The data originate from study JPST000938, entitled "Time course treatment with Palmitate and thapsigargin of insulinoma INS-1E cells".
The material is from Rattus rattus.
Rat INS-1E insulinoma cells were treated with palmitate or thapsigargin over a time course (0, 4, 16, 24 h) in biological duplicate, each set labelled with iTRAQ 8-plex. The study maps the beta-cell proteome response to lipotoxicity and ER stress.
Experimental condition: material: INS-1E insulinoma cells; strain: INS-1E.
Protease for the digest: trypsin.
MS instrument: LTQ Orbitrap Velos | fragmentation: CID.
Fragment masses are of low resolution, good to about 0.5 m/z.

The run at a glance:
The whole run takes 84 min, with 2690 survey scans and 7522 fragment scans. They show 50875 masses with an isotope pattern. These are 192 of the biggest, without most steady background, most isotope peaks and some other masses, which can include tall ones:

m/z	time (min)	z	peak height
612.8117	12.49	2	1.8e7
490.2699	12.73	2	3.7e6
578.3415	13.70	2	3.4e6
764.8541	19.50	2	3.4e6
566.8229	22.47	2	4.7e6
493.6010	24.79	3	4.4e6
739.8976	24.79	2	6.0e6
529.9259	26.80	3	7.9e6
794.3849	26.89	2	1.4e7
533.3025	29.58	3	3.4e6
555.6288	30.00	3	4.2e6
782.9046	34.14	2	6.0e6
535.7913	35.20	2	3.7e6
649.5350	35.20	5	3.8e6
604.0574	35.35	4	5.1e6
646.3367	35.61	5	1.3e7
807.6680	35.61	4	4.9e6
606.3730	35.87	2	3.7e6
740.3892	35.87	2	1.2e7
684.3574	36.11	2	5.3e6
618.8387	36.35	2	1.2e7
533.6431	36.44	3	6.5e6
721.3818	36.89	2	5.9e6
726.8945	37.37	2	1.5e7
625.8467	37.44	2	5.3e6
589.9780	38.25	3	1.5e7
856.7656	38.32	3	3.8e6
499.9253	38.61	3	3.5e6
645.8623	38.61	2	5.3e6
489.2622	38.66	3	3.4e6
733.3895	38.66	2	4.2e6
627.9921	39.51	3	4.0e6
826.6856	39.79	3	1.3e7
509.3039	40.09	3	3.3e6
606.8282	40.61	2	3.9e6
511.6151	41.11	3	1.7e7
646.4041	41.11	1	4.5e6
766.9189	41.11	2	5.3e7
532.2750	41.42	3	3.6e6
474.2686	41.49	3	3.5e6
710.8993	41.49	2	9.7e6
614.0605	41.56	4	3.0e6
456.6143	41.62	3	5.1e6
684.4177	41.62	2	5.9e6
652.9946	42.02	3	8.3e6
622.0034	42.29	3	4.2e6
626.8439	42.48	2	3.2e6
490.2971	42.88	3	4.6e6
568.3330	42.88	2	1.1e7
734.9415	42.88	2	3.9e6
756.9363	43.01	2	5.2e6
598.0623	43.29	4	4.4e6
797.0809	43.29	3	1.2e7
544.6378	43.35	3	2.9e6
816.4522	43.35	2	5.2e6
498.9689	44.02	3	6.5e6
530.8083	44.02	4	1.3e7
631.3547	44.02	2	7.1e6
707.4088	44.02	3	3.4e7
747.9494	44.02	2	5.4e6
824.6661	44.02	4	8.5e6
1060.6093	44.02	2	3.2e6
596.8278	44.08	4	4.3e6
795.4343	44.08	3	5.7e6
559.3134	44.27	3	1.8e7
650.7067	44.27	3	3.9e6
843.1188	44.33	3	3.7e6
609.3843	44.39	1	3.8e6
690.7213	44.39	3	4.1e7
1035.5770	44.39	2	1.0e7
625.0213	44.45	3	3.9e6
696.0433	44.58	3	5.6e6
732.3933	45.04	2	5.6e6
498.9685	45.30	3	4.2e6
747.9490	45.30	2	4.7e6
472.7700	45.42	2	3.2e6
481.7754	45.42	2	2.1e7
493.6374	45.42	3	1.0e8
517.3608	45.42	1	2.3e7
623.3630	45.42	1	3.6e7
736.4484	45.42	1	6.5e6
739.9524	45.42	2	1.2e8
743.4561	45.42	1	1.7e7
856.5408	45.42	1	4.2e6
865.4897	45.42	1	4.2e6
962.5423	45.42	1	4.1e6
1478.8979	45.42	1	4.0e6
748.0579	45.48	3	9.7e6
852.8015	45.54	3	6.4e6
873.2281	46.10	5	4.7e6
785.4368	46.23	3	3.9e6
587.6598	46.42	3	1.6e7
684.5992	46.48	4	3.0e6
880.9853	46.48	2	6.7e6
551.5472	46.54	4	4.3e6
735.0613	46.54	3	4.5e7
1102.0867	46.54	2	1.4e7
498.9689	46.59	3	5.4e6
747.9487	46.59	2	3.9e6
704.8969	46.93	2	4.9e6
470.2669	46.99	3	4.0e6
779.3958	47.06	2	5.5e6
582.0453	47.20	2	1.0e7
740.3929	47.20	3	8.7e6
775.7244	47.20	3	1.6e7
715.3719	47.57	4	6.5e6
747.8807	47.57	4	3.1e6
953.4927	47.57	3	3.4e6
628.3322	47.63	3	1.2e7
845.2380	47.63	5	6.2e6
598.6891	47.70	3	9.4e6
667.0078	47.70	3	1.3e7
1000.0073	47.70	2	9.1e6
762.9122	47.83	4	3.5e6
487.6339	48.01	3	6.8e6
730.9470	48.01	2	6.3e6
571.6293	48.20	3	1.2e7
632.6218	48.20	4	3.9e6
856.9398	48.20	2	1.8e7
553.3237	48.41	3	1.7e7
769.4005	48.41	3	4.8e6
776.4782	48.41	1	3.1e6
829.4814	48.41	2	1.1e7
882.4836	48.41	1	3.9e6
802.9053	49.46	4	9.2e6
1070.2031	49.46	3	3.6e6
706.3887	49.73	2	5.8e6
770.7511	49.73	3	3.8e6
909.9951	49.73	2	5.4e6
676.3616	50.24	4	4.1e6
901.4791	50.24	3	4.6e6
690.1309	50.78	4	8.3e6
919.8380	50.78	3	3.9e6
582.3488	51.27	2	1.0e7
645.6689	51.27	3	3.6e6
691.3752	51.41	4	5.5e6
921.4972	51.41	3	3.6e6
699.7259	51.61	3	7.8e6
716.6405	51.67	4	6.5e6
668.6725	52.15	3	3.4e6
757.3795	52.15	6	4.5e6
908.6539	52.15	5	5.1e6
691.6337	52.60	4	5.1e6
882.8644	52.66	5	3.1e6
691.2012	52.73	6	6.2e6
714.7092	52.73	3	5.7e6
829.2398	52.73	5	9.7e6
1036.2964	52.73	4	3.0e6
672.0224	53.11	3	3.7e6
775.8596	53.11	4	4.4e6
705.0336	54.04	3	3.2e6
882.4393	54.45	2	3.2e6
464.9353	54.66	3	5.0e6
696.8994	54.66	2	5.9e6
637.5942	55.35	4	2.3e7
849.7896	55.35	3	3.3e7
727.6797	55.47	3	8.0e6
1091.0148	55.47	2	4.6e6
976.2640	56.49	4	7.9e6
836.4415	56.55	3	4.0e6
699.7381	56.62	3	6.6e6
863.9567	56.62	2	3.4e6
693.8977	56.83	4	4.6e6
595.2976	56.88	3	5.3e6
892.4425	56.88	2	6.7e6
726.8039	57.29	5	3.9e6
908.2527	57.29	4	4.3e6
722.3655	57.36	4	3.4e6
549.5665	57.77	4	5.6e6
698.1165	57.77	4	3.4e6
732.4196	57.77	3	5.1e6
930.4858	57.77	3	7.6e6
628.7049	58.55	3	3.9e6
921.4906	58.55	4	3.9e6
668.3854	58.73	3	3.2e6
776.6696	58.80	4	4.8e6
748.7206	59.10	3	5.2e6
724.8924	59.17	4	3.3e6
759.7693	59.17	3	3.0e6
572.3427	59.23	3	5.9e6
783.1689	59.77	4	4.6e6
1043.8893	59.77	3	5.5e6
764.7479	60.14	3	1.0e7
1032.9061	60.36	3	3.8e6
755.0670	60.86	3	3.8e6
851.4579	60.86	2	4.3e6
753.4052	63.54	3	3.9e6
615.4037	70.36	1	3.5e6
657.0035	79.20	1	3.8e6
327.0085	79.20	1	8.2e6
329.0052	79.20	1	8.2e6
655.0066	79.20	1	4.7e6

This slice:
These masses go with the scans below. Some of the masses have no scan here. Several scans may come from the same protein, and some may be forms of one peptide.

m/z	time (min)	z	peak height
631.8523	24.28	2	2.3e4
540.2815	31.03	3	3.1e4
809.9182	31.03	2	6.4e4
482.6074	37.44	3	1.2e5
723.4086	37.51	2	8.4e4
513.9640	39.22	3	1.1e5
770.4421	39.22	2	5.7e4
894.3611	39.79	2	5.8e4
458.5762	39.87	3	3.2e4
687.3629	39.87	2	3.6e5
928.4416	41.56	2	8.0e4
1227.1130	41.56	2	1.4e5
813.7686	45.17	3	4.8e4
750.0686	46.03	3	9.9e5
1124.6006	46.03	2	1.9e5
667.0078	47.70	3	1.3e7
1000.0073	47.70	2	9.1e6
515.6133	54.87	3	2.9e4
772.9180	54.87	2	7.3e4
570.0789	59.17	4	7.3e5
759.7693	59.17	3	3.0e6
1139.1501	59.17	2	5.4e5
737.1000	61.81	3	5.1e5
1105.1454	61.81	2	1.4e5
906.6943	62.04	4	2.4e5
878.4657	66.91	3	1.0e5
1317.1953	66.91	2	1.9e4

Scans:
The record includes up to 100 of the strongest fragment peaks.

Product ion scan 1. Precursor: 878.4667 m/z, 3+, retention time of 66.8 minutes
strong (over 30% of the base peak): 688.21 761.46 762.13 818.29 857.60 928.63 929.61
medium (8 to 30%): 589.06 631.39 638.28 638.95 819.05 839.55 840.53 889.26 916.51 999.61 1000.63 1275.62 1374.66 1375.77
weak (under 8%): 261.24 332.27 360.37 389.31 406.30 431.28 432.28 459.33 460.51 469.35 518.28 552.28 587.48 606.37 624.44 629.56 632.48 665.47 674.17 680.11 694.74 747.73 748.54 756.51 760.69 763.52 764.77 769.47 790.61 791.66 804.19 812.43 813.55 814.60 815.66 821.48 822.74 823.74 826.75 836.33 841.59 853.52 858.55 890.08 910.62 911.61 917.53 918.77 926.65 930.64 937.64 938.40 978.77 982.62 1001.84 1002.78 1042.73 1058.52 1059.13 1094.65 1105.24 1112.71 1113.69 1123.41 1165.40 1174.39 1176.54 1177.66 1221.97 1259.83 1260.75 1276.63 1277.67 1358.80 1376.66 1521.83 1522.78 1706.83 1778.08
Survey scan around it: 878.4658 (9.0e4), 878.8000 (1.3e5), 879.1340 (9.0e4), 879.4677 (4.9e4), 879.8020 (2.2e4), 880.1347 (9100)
What it could be:
1. [iTRAQ8plex]-TSEFM[Oxidation]PYVVFIAAPELETLR | 0.99
Labelled peaks: 389.31 y3 | 406.30 b1 | 518.28 y4 | 589.06 b7^2 | 631.39 y5 | 632.48 y5 13C | 638.28 b8^2 | 688.21 b9^2 | 761.46 b10^2 | 818.29 b11^2 | 839.55 y7-H2O | 840.53 y7-H2O 13C | 857.60 y7 | 858.55 y7 13C | 889.26 b13^2 | 910.62 y8-H2O | 911.61 y8-H2O 13C | 916.51 b5 | 917.53 b5 13C | 928.63 y8 | 929.61 y8 13C | 982.62 y9-NH3 | 999.61 y9 | 1000.63 y9 13C | 1112.71 y10 | 1113.69 y10 13C | 1123.41 b17^2 | 1176.54 b7 | 1177.66 b7 13C | 1259.83 y11 | 1260.75 y11 13C | 1275.62 b8 | 1276.63 b8 13C | 1374.66 b9 | 1375.77 b9 13C | 1521.83 b10

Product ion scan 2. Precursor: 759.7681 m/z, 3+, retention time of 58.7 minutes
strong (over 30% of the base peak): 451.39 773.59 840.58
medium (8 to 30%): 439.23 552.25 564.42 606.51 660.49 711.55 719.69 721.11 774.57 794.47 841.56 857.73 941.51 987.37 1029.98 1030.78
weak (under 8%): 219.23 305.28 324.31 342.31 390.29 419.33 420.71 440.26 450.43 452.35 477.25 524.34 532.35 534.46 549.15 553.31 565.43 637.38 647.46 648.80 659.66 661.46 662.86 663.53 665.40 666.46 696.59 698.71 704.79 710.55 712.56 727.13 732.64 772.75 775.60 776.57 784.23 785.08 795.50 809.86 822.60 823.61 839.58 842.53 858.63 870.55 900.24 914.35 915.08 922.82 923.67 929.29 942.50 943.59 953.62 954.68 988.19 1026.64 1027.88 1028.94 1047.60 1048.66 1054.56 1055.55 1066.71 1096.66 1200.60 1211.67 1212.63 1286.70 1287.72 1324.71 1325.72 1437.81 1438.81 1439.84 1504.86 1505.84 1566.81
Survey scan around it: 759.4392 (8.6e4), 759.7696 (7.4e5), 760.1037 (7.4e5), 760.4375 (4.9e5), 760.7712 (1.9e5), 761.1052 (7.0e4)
What it could be:
1. [iTRAQ8plex]-NLQIPPEDLIEM[Oxidation]LK[iTRAQ8plex] | 0.99
Labelled peaks: 419.33 b1 | 451.39 y1 | 452.35 y1 13C | 532.35 b2 | 564.42 y2 | 565.43 y2 13C | 606.51 b8^2 | 660.49 b3 | 661.46 b3 13C | 662.86 b9^2 | 711.55 y3 | 712.56 y3 13C | 719.69 b10^2 | 773.59 b4 | 774.57 b4 13C | 784.23 b11^2 | 822.60 y4-H2O | 823.61 y4-H2O 13C | 840.58 y4 | 841.56 y4 13C | 857.73 b12^2 | 953.62 y5 | 954.68 y5 13C | 1066.71 y6 | 1096.66 b7 | 1211.67 b8 | 1212.63 b8 13C | 1324.71 b9 | 1325.72 b9 13C | 1437.81 b10 | 1438.81 b10 13C | 1504.86 y10 | 1505.84 y10 13C

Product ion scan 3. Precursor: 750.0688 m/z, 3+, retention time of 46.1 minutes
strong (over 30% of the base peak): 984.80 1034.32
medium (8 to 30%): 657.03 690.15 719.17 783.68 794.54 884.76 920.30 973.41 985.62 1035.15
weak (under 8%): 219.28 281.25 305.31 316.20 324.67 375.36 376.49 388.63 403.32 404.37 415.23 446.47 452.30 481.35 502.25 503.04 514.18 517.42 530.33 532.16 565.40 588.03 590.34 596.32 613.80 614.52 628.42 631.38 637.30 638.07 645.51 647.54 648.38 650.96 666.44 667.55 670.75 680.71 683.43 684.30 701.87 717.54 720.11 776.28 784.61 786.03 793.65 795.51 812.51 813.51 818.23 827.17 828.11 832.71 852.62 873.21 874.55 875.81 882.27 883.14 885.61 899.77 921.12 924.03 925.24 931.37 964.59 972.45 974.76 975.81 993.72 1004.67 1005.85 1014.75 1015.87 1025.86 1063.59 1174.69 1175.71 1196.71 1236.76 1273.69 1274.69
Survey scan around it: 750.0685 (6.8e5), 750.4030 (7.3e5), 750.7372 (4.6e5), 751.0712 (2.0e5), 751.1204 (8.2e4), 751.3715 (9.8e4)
What it could be:
1. [iTRAQ8plex]-M[Oxidation]LTQPLK[iTRAQ8plex]ESDAEVY | 0.99
Labelled peaks: 281.25 y2 | 452.30 b1 | 565.40 b2 | 666.44 b3 | 667.55 b3 13C | 683.43 y6 | 719.17 b7^2 or y10-H2O^2 | 783.68 b8^2 | 794.54 b4 | 795.51 b4 13C | 812.51 y7 | 813.51 y7 13C | 827.17 b9^2 | 884.76 b10^2 | 920.30 b11^2 | 984.80 b12^2 | 1034.32 b13^2

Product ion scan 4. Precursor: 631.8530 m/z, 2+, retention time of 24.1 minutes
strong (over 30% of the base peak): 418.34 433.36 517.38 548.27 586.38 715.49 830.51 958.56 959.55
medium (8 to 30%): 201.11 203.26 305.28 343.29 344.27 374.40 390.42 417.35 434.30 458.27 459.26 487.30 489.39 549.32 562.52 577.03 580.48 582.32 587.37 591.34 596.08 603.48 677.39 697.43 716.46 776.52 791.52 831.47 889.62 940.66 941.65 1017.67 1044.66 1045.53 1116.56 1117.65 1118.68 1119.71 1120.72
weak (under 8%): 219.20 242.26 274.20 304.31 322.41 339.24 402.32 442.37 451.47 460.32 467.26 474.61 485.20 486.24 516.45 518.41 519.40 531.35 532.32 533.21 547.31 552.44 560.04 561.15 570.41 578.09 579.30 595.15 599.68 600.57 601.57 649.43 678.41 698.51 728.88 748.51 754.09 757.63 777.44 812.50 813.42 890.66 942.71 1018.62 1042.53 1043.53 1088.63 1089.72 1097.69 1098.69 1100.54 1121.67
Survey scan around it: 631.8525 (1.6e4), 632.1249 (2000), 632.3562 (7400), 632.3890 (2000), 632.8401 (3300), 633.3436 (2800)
What it could be:
1. [iTRAQ8plex]-QDEVLQAR | 0.99
Labelled peaks: 374.40 y3 | 433.36 b1 | 434.30 b1 13C | 487.30 y4 | 531.35 b2-NH3 | 548.27 b2 | 549.32 b2 13C | 586.38 y5 | 587.37 y5 13C | 649.43 a3 | 677.39 b3 | 678.41 b3 13C | 697.43 y6-H2O | 715.49 y6 | 716.46 y6 13C | 748.51 a4 | 776.52 b4 | 777.44 b4 13C | 812.50 y7-H2O | 830.51 y7 | 831.47 y7 13C | 889.62 b5 | 890.66 b5 13C | 1017.67 b6 | 1018.62 b6 13C | 1088.63 b7 | 1089.72 b7 13C

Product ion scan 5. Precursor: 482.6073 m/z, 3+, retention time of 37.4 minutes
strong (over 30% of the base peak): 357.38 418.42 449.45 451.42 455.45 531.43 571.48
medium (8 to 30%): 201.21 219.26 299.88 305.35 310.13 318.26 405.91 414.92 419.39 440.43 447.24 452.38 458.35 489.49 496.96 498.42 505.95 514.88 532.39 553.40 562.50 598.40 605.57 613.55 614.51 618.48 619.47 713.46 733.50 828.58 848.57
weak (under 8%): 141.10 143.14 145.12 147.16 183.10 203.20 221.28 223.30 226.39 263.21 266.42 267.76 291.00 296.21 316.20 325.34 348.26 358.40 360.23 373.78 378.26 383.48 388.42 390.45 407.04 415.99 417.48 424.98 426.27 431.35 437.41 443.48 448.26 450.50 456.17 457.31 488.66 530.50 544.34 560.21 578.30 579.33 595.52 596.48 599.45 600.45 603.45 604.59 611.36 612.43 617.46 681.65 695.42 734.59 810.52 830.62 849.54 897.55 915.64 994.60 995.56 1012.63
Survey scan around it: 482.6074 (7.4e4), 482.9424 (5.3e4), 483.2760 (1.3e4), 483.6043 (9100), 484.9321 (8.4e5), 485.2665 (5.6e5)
What it could be:
1. [iTRAQ8plex]-LLSDDM[Oxidation]K[iTRAQ8plex] | 0.99
Labelled peaks: 299.88 y2^2 | 357.38 y3^2 | 390.45 a1 | 405.91 y4-H2O^2 | 414.92 y4^2 | 418.42 b1 | 419.39 b1 13C | 449.45 y5-H2O^2 | 451.42 y1 | 452.38 y1 13C | 458.35 y5^2 | 489.49 b6-H2O^2 | 498.42 b6^2 | 505.95 y6-H2O^2 | 514.88 y6^2 | 531.43 b2 | 532.39 b2 13C | 598.40 y2 | 599.45 y2 13C | 600.45 b3-H2O | 618.48 b3 | 619.47 b3 13C | 695.42 y3-H2O | 713.46 y3 | 733.50 b4 | 734.59 b4 13C | 828.58 y4 | 848.57 b5 | 849.54 b5 13C

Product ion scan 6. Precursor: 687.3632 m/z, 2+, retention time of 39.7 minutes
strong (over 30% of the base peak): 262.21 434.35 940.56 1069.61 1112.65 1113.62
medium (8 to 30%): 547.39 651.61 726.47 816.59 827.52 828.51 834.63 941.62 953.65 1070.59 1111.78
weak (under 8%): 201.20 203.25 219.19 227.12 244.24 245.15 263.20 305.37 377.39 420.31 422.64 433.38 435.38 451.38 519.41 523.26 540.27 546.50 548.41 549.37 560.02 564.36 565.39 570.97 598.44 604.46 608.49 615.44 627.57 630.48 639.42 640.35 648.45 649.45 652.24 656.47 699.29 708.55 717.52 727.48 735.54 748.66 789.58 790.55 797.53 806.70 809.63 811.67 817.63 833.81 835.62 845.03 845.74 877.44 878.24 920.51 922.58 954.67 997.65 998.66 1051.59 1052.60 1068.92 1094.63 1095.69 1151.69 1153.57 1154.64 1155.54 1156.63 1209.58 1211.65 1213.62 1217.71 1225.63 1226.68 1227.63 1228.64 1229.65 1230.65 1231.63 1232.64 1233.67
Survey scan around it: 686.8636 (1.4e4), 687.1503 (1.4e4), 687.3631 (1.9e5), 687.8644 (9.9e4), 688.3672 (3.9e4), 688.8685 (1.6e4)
What it could be:
1. [iTRAQ8plex]-ELTSVYDSR | 0.99
Labelled peaks: 244.24 y2-H2O | 262.21 y2 | 377.39 y3 | 434.35 b1 | 435.38 b1 13C | 519.41 a2 | 523.26 y4-NH3 | 540.27 y4 | 547.39 b2 | 630.48 b3-H2O | 639.42 y5 | 640.35 y5 13C | 648.45 b3 | 649.45 b3 13C | 717.52 b4-H2O | 726.47 y6 | 727.48 y6 13C | 735.54 b4 | 816.59 b5-H2O | 817.63 b5-H2O 13C | 827.52 y7 | 828.51 y7 13C | 834.63 b5 | 835.62 b5 13C | 922.58 y8-H2O | 940.56 y8 | 941.62 y8 13C | 997.65 b6 | 998.66 b6 13C | 1094.63 b7-H2O | 1095.69 b7-H2O 13C | 1112.65 b7 | 1113.62 b7 13C

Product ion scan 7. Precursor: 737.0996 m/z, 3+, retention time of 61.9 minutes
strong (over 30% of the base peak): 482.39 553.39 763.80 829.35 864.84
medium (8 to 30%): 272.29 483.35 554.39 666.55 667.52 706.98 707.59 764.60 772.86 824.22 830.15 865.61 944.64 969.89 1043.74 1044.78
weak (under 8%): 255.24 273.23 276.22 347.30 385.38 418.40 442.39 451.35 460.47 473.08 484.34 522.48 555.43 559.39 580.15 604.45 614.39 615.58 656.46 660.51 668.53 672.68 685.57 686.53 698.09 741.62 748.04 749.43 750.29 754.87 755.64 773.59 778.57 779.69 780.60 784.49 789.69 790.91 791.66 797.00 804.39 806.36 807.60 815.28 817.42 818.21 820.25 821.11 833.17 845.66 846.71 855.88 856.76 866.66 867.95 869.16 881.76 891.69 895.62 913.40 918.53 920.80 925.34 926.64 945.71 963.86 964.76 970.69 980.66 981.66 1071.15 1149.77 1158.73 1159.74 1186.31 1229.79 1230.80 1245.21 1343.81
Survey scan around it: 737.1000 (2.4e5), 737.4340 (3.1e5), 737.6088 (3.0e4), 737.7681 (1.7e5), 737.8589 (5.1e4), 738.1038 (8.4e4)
What it could be:
1. [iTRAQ8plex]-LGEIQVVDANSLLAPLPR | 0.99
Labelled peaks: 272.29 y2 | 385.38 y3 | 418.40 b1 | 482.39 y4 | 483.35 y4 13C | 553.39 y5 | 554.39 y5 13C | 604.45 b3 | 615.58 b9^2 | 666.55 y6 | 667.52 y6 13C | 706.98 b11-H2O^2 | 763.80 b12-H2O^2 | 772.86 b12^2 | 779.69 y7 | 780.60 y7 13C | 829.35 b13^2 | 845.66 b5 | 846.71 b5 13C | 864.84 b14^2 | 926.64 b6-H2O | 944.64 b6 | 945.71 b6 13C | 969.89 b16^2 | 980.66 y9 | 981.66 y9 13C | 1043.74 b7 | 1044.78 b7 13C | 1149.77 y11-NH3 | 1158.73 b8 | 1159.74 b8 13C | 1229.79 b9 | 1230.80 b9 13C | 1343.81 b10

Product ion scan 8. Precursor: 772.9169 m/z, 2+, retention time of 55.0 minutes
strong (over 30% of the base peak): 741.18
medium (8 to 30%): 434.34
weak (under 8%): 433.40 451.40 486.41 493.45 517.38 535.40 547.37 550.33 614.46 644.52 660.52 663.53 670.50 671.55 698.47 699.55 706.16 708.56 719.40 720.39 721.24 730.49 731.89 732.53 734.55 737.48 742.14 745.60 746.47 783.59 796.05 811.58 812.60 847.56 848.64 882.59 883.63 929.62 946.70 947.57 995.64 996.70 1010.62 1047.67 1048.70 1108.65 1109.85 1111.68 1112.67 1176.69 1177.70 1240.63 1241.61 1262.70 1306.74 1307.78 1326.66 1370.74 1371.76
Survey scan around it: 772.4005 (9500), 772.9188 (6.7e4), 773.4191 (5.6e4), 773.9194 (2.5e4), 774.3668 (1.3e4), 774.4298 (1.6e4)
What it could be:
1. [iTRAQ8plex]-ETYLAILM[Oxidation]DR | 0.99
Labelled peaks: 434.34 b1 | 547.37 y9-H2O^2 | 670.50 a3 | 698.47 b3 | 699.55 b3 13C | 734.55 y6 | 783.59 a4 | 811.58 b4 | 812.60 b4 13C | 847.56 y7 | 848.64 y7 13C | 882.59 b5 | 883.63 b5 13C | 995.64 b6 | 996.70 b6 13C | 1010.62 y8 | 1108.65 b7 | 1109.85 b7 13C | 1111.68 y9 | 1112.67 y9 13C

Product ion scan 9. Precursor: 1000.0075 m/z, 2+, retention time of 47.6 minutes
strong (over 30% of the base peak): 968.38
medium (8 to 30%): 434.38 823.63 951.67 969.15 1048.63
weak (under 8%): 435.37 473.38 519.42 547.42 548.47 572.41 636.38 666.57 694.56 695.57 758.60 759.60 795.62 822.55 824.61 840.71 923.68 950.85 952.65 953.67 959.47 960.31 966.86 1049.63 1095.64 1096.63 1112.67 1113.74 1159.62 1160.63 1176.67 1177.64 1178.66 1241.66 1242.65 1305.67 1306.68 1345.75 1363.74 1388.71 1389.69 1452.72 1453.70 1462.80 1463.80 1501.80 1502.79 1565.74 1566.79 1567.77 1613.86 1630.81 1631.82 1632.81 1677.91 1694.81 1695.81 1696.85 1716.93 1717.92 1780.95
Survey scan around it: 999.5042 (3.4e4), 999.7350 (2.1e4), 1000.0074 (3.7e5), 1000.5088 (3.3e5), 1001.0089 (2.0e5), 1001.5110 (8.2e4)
What it could be:
1. [iTRAQ8plex]-EIFEQPESVVNTM[Oxidation]R | 0.99
Labelled peaks: 434.38 b1 | 435.37 b1 13C | 547.42 b2 | 548.47 b2 13C | 636.38 y5 | 694.56 b3 | 695.57 b3 13C | 822.55 y7 | 823.63 b4 | 824.61 b4 13C | 951.67 b5 | 952.65 b5 13C | 1048.63 y9 or b6 | 1176.67 y10 | 1177.64 b7 | 1178.66 b7 13C | 1305.67 y11 | 1306.68 y11 13C | 1452.72 y12 | 1453.70 y12 13C | 1462.80 b10 | 1463.80 b10 13C | 1565.74 y13 | 1566.79 y13 13C

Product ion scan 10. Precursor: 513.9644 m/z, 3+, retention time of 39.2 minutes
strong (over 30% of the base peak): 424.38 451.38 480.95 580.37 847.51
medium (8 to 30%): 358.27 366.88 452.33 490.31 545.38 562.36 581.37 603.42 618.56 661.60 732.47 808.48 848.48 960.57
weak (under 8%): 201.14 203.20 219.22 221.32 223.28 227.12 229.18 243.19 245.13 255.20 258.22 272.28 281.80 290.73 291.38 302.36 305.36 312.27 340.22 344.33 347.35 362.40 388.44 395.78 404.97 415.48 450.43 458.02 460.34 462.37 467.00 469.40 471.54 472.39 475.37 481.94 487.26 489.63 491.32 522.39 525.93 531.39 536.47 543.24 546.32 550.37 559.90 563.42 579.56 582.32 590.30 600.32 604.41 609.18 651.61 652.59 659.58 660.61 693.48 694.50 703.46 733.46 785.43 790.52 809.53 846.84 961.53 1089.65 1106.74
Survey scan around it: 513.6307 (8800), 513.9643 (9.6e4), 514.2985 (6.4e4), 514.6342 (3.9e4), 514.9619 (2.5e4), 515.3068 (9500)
What it could be:
1. [iTRAQ8plex]-GQLEDLEK[iTRAQ8plex] | 0.99
Labelled peaks: 290.73 y2^2 | 347.35 y3^2 | 362.40 b1 | 366.88 b4^2 | 404.97 y4^2 | 424.38 b5^2 | 451.38 y1 | 452.33 y1 13C | 469.40 y5^2 | 480.95 b6^2 | 490.31 b2 | 491.32 b2 13C | 525.93 y6^2 | 545.38 b7^2 | 562.36 y2-H2O | 563.42 y2-H2O 13C | 580.37 y2 | 581.37 y2 13C | 603.42 b3 | 604.41 b3 13C | 693.48 y3 | 694.50 y3 13C | 732.47 b4 | 733.46 b4 13C | 790.52 y4-H2O | 808.48 y4 | 809.53 y4 13C | 847.51 b5 | 848.48 b5 13C | 960.57 b6 | 961.53 b6 13C | 1089.65 b7

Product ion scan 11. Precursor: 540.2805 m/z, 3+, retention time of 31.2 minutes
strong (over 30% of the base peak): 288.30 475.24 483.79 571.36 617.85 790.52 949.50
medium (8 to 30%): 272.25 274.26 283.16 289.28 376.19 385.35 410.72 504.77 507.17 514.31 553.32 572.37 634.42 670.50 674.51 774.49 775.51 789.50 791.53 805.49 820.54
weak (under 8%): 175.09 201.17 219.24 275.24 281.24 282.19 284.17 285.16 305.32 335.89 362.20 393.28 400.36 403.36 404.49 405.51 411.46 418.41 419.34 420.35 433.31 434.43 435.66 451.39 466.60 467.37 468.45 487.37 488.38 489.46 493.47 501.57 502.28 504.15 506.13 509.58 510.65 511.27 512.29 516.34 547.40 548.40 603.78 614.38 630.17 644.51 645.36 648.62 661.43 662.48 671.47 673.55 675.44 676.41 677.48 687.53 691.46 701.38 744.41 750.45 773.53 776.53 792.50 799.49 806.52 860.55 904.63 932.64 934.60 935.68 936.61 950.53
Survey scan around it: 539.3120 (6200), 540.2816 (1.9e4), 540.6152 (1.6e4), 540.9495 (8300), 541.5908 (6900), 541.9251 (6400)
What it could be:
1. [iTRAQ8plex]-GGSQGEEVGELPR | 0.99
Labelled peaks: 175.09 y1 | 272.25 y2 | 362.20 b1 | 385.35 y3 | 410.72 b6^2 | 475.24 b7^2 | 514.31 y4 | 553.32 b9^2 or y5-H2O | 571.36 y5 | 572.37 y5 13C | 617.85 b10^2 | 634.42 b4 | 670.50 y6 | 671.47 y6 13C | 674.51 b11^2 | 691.46 b5 | 799.49 y7 | 820.54 b6 | 949.50 b7 | 950.53 b7 13C

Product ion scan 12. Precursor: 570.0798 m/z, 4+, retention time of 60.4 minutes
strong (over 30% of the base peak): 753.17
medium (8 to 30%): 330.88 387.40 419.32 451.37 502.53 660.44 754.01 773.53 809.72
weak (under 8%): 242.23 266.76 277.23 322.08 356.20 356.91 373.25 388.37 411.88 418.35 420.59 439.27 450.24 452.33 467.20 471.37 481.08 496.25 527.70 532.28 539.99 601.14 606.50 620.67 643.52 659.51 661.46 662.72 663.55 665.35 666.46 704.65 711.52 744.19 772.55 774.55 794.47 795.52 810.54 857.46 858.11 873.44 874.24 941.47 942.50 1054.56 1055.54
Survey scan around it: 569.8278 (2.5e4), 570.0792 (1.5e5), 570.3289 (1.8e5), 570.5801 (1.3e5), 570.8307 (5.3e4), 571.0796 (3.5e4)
The same neutral mass as scan 2, in a different charge state, but 2 min later. Shared peaks include scan 2's b1, b2, b3, b4 and y1.
What it could be:
1. [iTRAQ8plex]-NLQIPPEDLIEM[Oxidation]LK[iTRAQ8plex] | 0.99
Labelled peaks: 266.76 b2^2 | 330.88 b3^2 | 356.20 y3^2 | 387.40 b4^2 | 419.32 b1 | 451.37 y1 | 452.33 y1 13C | 532.28 b2 | 643.52 b3-NH3 | 660.44 b3 | 661.46 b3 13C | 704.65 y9^2 | 753.17 y10^2 | 773.53 b4 | 774.55 b4 13C | 809.72 y11^2

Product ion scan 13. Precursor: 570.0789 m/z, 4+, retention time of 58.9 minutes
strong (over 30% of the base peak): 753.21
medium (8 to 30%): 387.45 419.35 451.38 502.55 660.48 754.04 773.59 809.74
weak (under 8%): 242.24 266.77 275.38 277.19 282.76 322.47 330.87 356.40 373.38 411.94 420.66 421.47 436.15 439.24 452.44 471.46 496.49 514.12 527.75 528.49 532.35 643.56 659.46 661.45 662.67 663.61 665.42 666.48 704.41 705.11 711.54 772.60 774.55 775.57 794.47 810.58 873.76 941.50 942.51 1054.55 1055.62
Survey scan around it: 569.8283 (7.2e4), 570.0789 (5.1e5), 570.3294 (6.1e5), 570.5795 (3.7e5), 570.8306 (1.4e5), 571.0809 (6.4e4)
The same precursor as scan 12, but 2 min earlier. Shared peaks include that scan's b3^2, b4, b4^2, y1, y3^2, y9^2, y10^2 and y11^2.
What it could be:
1. [iTRAQ8plex]-NLQIPPEDLIEM[Oxidation]LK[iTRAQ8plex] | 0.99
Labelled peaks: 266.77 b2^2 | 330.87 b3^2 | 356.40 y3^2 | 387.45 b4^2 | 419.35 b1 | 451.38 y1 | 452.44 y1 13C | 532.35 b2 | 660.48 b3 | 661.45 b3 13C | 704.41 y9^2 | 753.21 y10^2 | 773.59 b4 | 774.55 b4 13C | 809.74 y11^2

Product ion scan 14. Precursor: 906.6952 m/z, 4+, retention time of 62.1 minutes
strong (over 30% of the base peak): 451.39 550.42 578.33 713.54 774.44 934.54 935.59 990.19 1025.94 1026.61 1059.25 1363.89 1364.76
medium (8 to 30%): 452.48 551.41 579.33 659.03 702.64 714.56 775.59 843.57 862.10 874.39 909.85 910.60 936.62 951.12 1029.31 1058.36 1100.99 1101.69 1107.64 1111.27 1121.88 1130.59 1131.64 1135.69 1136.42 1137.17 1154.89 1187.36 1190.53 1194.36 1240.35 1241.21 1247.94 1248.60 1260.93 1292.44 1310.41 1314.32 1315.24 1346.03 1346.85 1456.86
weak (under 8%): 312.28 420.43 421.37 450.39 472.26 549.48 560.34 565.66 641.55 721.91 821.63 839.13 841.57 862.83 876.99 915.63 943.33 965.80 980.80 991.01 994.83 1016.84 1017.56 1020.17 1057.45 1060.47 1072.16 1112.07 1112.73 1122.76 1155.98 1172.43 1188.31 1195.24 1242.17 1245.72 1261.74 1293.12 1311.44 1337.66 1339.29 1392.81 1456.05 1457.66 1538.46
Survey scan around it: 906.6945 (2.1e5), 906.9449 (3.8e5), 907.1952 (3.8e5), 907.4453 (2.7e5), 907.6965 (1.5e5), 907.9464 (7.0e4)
What it could be:
1. [iTRAQ8plex]-DSAPVC[Carbamidomethyl]PVDASGC[Carbamidomethyl]FTEEVTH[Oxidation]FVGQYVK[iTRAQ8plex] | 0.25
2. [iTRAQ8plex]-DSAPVC[Carbamidomethyl]P[Oxidation]VDASGC[Carbamidomethyl]FTEEVTHFVGQYVK[iTRAQ8plex] | 0.05
3. none of these | 0.70
Labelled peaks, taking the likeliest candidate: 420.43 b1 | 451.39 y1 | 452.48 y1 13C | 550.42 y2 | 551.41 y2 13C | 560.34 b3-H2O | 578.33 b3 | 579.33 b3 13C | 659.03 b10^2 | 713.54 y3 | 714.56 y3 13C | 774.44 b5 | 775.59 b5 13C | 841.57 y4 | 934.54 b6 | 935.59 b6 13C | 951.12 y22^3 | 1111.27 y16^2 | 1130.59 b8 | 1131.64 b8 13C | 1154.89 y17^2 | 1190.53 y18^2 | 1245.72 b9 | 1247.94 y19^2 | 1314.32 b21^2 | 1346.03 y21^2 | 1363.89 b22^2

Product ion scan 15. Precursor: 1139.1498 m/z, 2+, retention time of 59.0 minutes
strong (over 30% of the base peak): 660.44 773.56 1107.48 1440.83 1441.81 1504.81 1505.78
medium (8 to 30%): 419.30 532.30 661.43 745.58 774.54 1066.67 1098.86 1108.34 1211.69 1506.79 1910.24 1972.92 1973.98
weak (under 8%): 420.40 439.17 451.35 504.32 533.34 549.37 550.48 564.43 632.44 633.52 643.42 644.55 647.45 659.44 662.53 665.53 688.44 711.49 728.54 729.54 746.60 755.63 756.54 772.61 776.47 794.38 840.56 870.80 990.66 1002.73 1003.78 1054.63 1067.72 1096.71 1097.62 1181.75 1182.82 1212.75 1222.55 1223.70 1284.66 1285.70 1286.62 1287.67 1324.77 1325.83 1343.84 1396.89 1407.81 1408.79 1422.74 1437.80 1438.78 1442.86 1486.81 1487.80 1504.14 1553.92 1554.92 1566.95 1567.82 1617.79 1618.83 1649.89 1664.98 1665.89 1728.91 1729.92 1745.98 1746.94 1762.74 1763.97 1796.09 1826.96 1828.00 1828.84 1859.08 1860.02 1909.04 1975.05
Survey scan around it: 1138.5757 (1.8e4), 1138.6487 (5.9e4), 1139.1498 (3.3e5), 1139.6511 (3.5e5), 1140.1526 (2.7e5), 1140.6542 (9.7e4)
Same neutral mass as scan 13, at another charge and at about the same time. The peaks in common include that scan's b1, b2, b3, b4 and y1.
What it could be:
1. [iTRAQ8plex]-NLQIPPEDLIEM[Oxidation]LK[iTRAQ8plex] | 0.99
Labelled peaks: 419.30 b1 | 420.40 b1 13C | 451.35 y1 | 504.32 a2 | 532.30 b2 | 533.34 b2 13C | 564.43 y2 | 632.44 a3 | 643.42 b3-NH3 | 644.55 b3-NH3 13C | 660.44 b3 | 661.43 b3 13C | 711.49 y3 | 745.58 a4 | 755.63 b4-H2O | 756.54 b4-NH3 | 773.56 b4 | 774.54 b4 13C | 840.56 y4 | 1066.67 y6 | 1067.72 y6 13C | 1096.71 b7 | 1097.62 b7 13C | 1181.75 y7 | 1182.82 y7 13C | 1211.69 b8 | 1212.75 b8 13C | 1324.77 b9 | 1325.83 b9 13C | 1407.81 y9 | 1408.79 y9 13C | 1437.80 b10 | 1438.78 b10 13C | 1486.81 y10-H2O | 1504.81 y10 | 1505.78 y10 13C | 1566.95 b11 | 1567.82 b11 13C | 1728.91 y12-NH3 | 1729.92 y12-NH3 13C | 1745.98 y12 | 1746.94 y12 13C | 1826.96 b13 | 1828.00 b13 13C | 1859.08 y13 | 1860.02 y13 13C

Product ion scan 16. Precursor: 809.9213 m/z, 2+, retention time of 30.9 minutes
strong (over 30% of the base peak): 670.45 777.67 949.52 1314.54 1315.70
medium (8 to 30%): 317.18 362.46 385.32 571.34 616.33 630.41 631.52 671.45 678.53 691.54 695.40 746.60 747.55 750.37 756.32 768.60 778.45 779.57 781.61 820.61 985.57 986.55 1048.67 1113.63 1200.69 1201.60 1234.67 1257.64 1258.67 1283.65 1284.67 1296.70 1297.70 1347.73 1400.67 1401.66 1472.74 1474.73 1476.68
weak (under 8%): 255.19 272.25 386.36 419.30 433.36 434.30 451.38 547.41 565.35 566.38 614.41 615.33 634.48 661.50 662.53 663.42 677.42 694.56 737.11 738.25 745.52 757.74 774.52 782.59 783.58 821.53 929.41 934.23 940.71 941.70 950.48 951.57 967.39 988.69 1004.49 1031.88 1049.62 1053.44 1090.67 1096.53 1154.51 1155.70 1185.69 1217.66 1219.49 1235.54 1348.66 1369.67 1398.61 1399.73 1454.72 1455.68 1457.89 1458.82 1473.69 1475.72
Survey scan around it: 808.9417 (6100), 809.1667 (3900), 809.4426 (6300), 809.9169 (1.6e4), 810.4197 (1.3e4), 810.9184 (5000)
Same neutral mass as scan 11, in a different charge state and at about the same time. Shared peaks include scan 11's b4, b5, b6, b7, y2, y3, y5 and y6.
What it could be:
1. [iTRAQ8plex]-GGSQGEEVGELPR | 0.99
Labelled peaks: 255.19 y2-NH3 | 272.25 y2 | 385.32 y3 | 386.36 y3 13C | 419.30 b2 | 571.34 y5 | 616.33 b4-H2O | 634.48 b4 | 663.42 a5 | 670.45 y6 | 671.45 y6 13C | 691.54 b5 | 820.61 b6 | 821.53 b6 13C | 949.52 b7 | 950.48 b7 13C | 985.57 y9 | 986.55 y9 13C | 1048.67 b8 | 1049.62 b8 13C | 1096.53 y10-NH3 | 1113.63 y10 | 1200.69 y11 | 1201.60 y11 13C | 1217.66 b10-NH3 | 1234.67 b10 | 1235.54 b10 13C | 1257.64 y12 | 1347.73 b11 | 1348.66 b11 13C

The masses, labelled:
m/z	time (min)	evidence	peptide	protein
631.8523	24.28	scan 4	[iTRAQ8plex]-QDEVLQAR	Myh14
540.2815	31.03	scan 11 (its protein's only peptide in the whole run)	[iTRAQ8plex]-GGSQGEEVGELPR	Cnp (rests on one peptide)
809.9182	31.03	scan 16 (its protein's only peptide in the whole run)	[iTRAQ8plex]-GGSQGEEVGELPR	Cnp (rests on one peptide)
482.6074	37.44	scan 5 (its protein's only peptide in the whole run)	[iTRAQ8plex]-LLSDDM[Oxidation]K[iTRAQ8plex]	Acsl6 (rests on one peptide)
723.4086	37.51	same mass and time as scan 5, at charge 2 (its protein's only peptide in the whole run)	[iTRAQ8plex]-LLSDDM[Oxidation]K[iTRAQ8plex]	Acsl6 (rests on one peptide)
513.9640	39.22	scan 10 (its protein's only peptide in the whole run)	[iTRAQ8plex]-GQLEDLEK[iTRAQ8plex]	Ccdc88a (rests on one peptide)
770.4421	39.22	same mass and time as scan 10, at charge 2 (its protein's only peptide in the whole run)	[iTRAQ8plex]-GQLEDLEK[iTRAQ8plex]	Ccdc88a (rests on one peptide)
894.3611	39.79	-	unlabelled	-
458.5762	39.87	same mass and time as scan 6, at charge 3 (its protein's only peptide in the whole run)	[iTRAQ8plex]-ELTSVYDSR	Senp1 (rests on one peptide)
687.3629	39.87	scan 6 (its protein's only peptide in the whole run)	[iTRAQ8plex]-ELTSVYDSR	Senp1 (rests on one peptide)
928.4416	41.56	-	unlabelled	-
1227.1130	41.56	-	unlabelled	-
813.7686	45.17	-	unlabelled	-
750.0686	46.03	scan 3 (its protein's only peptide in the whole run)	[iTRAQ8plex]-M[Oxidation]LTQPLK[iTRAQ8plex]ESDAEVY	Shmt1 (rests on one peptide)
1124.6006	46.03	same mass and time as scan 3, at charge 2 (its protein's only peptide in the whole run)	[iTRAQ8plex]-M[Oxidation]LTQPLK[iTRAQ8plex]ESDAEVY	Shmt1 (rests on one peptide)
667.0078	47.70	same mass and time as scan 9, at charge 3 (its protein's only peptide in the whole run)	[iTRAQ8plex]-EIFEQPESVVNTM[Oxidation]R	Gfpt1 (rests on one peptide)
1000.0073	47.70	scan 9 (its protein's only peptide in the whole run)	[iTRAQ8plex]-EIFEQPESVVNTM[Oxidation]R	Gfpt1 (rests on one peptide)
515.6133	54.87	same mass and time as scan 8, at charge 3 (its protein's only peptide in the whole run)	[iTRAQ8plex]-ETYLAILM[Oxidation]DR	Suclg2 (rests on one peptide)
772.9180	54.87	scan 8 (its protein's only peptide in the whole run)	[iTRAQ8plex]-ETYLAILM[Oxidation]DR	Suclg2 (rests on one peptide)
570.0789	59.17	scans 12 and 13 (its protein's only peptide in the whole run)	[iTRAQ8plex]-NLQIPPEDLIEM[Oxidation]LK[iTRAQ8plex]	Scg2 (rests on one peptide)
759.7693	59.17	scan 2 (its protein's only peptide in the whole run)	[iTRAQ8plex]-NLQIPPEDLIEM[Oxidation]LK[iTRAQ8plex]	Scg2 (rests on one peptide)
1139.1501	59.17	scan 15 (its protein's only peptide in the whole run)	[iTRAQ8plex]-NLQIPPEDLIEM[Oxidation]LK[iTRAQ8plex]	Scg2 (rests on one peptide)
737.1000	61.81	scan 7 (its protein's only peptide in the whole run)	[iTRAQ8plex]-LGEIQVVDANSLLAPLPR	Engase (rests on one peptide)
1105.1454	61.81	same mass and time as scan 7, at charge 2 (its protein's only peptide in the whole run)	[iTRAQ8plex]-LGEIQVVDANSLLAPLPR	Engase (rests on one peptide)
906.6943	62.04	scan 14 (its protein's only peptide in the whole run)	[iTRAQ8plex]-DSAPVC[Carbamidomethyl]PVDASGC[Carbamidomethyl]FTEEVTH[Oxidation]FVGQYVK[iTRAQ8plex] (only a guess)	Iars1, if the peptide is right (rests on one peptide)
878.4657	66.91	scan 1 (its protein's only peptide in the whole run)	[iTRAQ8plex]-TSEFM[Oxidation]PYVVFIAAPELETLR	Pals2 (rests on one peptide)
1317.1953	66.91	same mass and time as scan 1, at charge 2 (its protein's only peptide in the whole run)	[iTRAQ8plex]-TSEFM[Oxidation]PYVVFIAAPELETLR	Pals2 (rests on one peptide)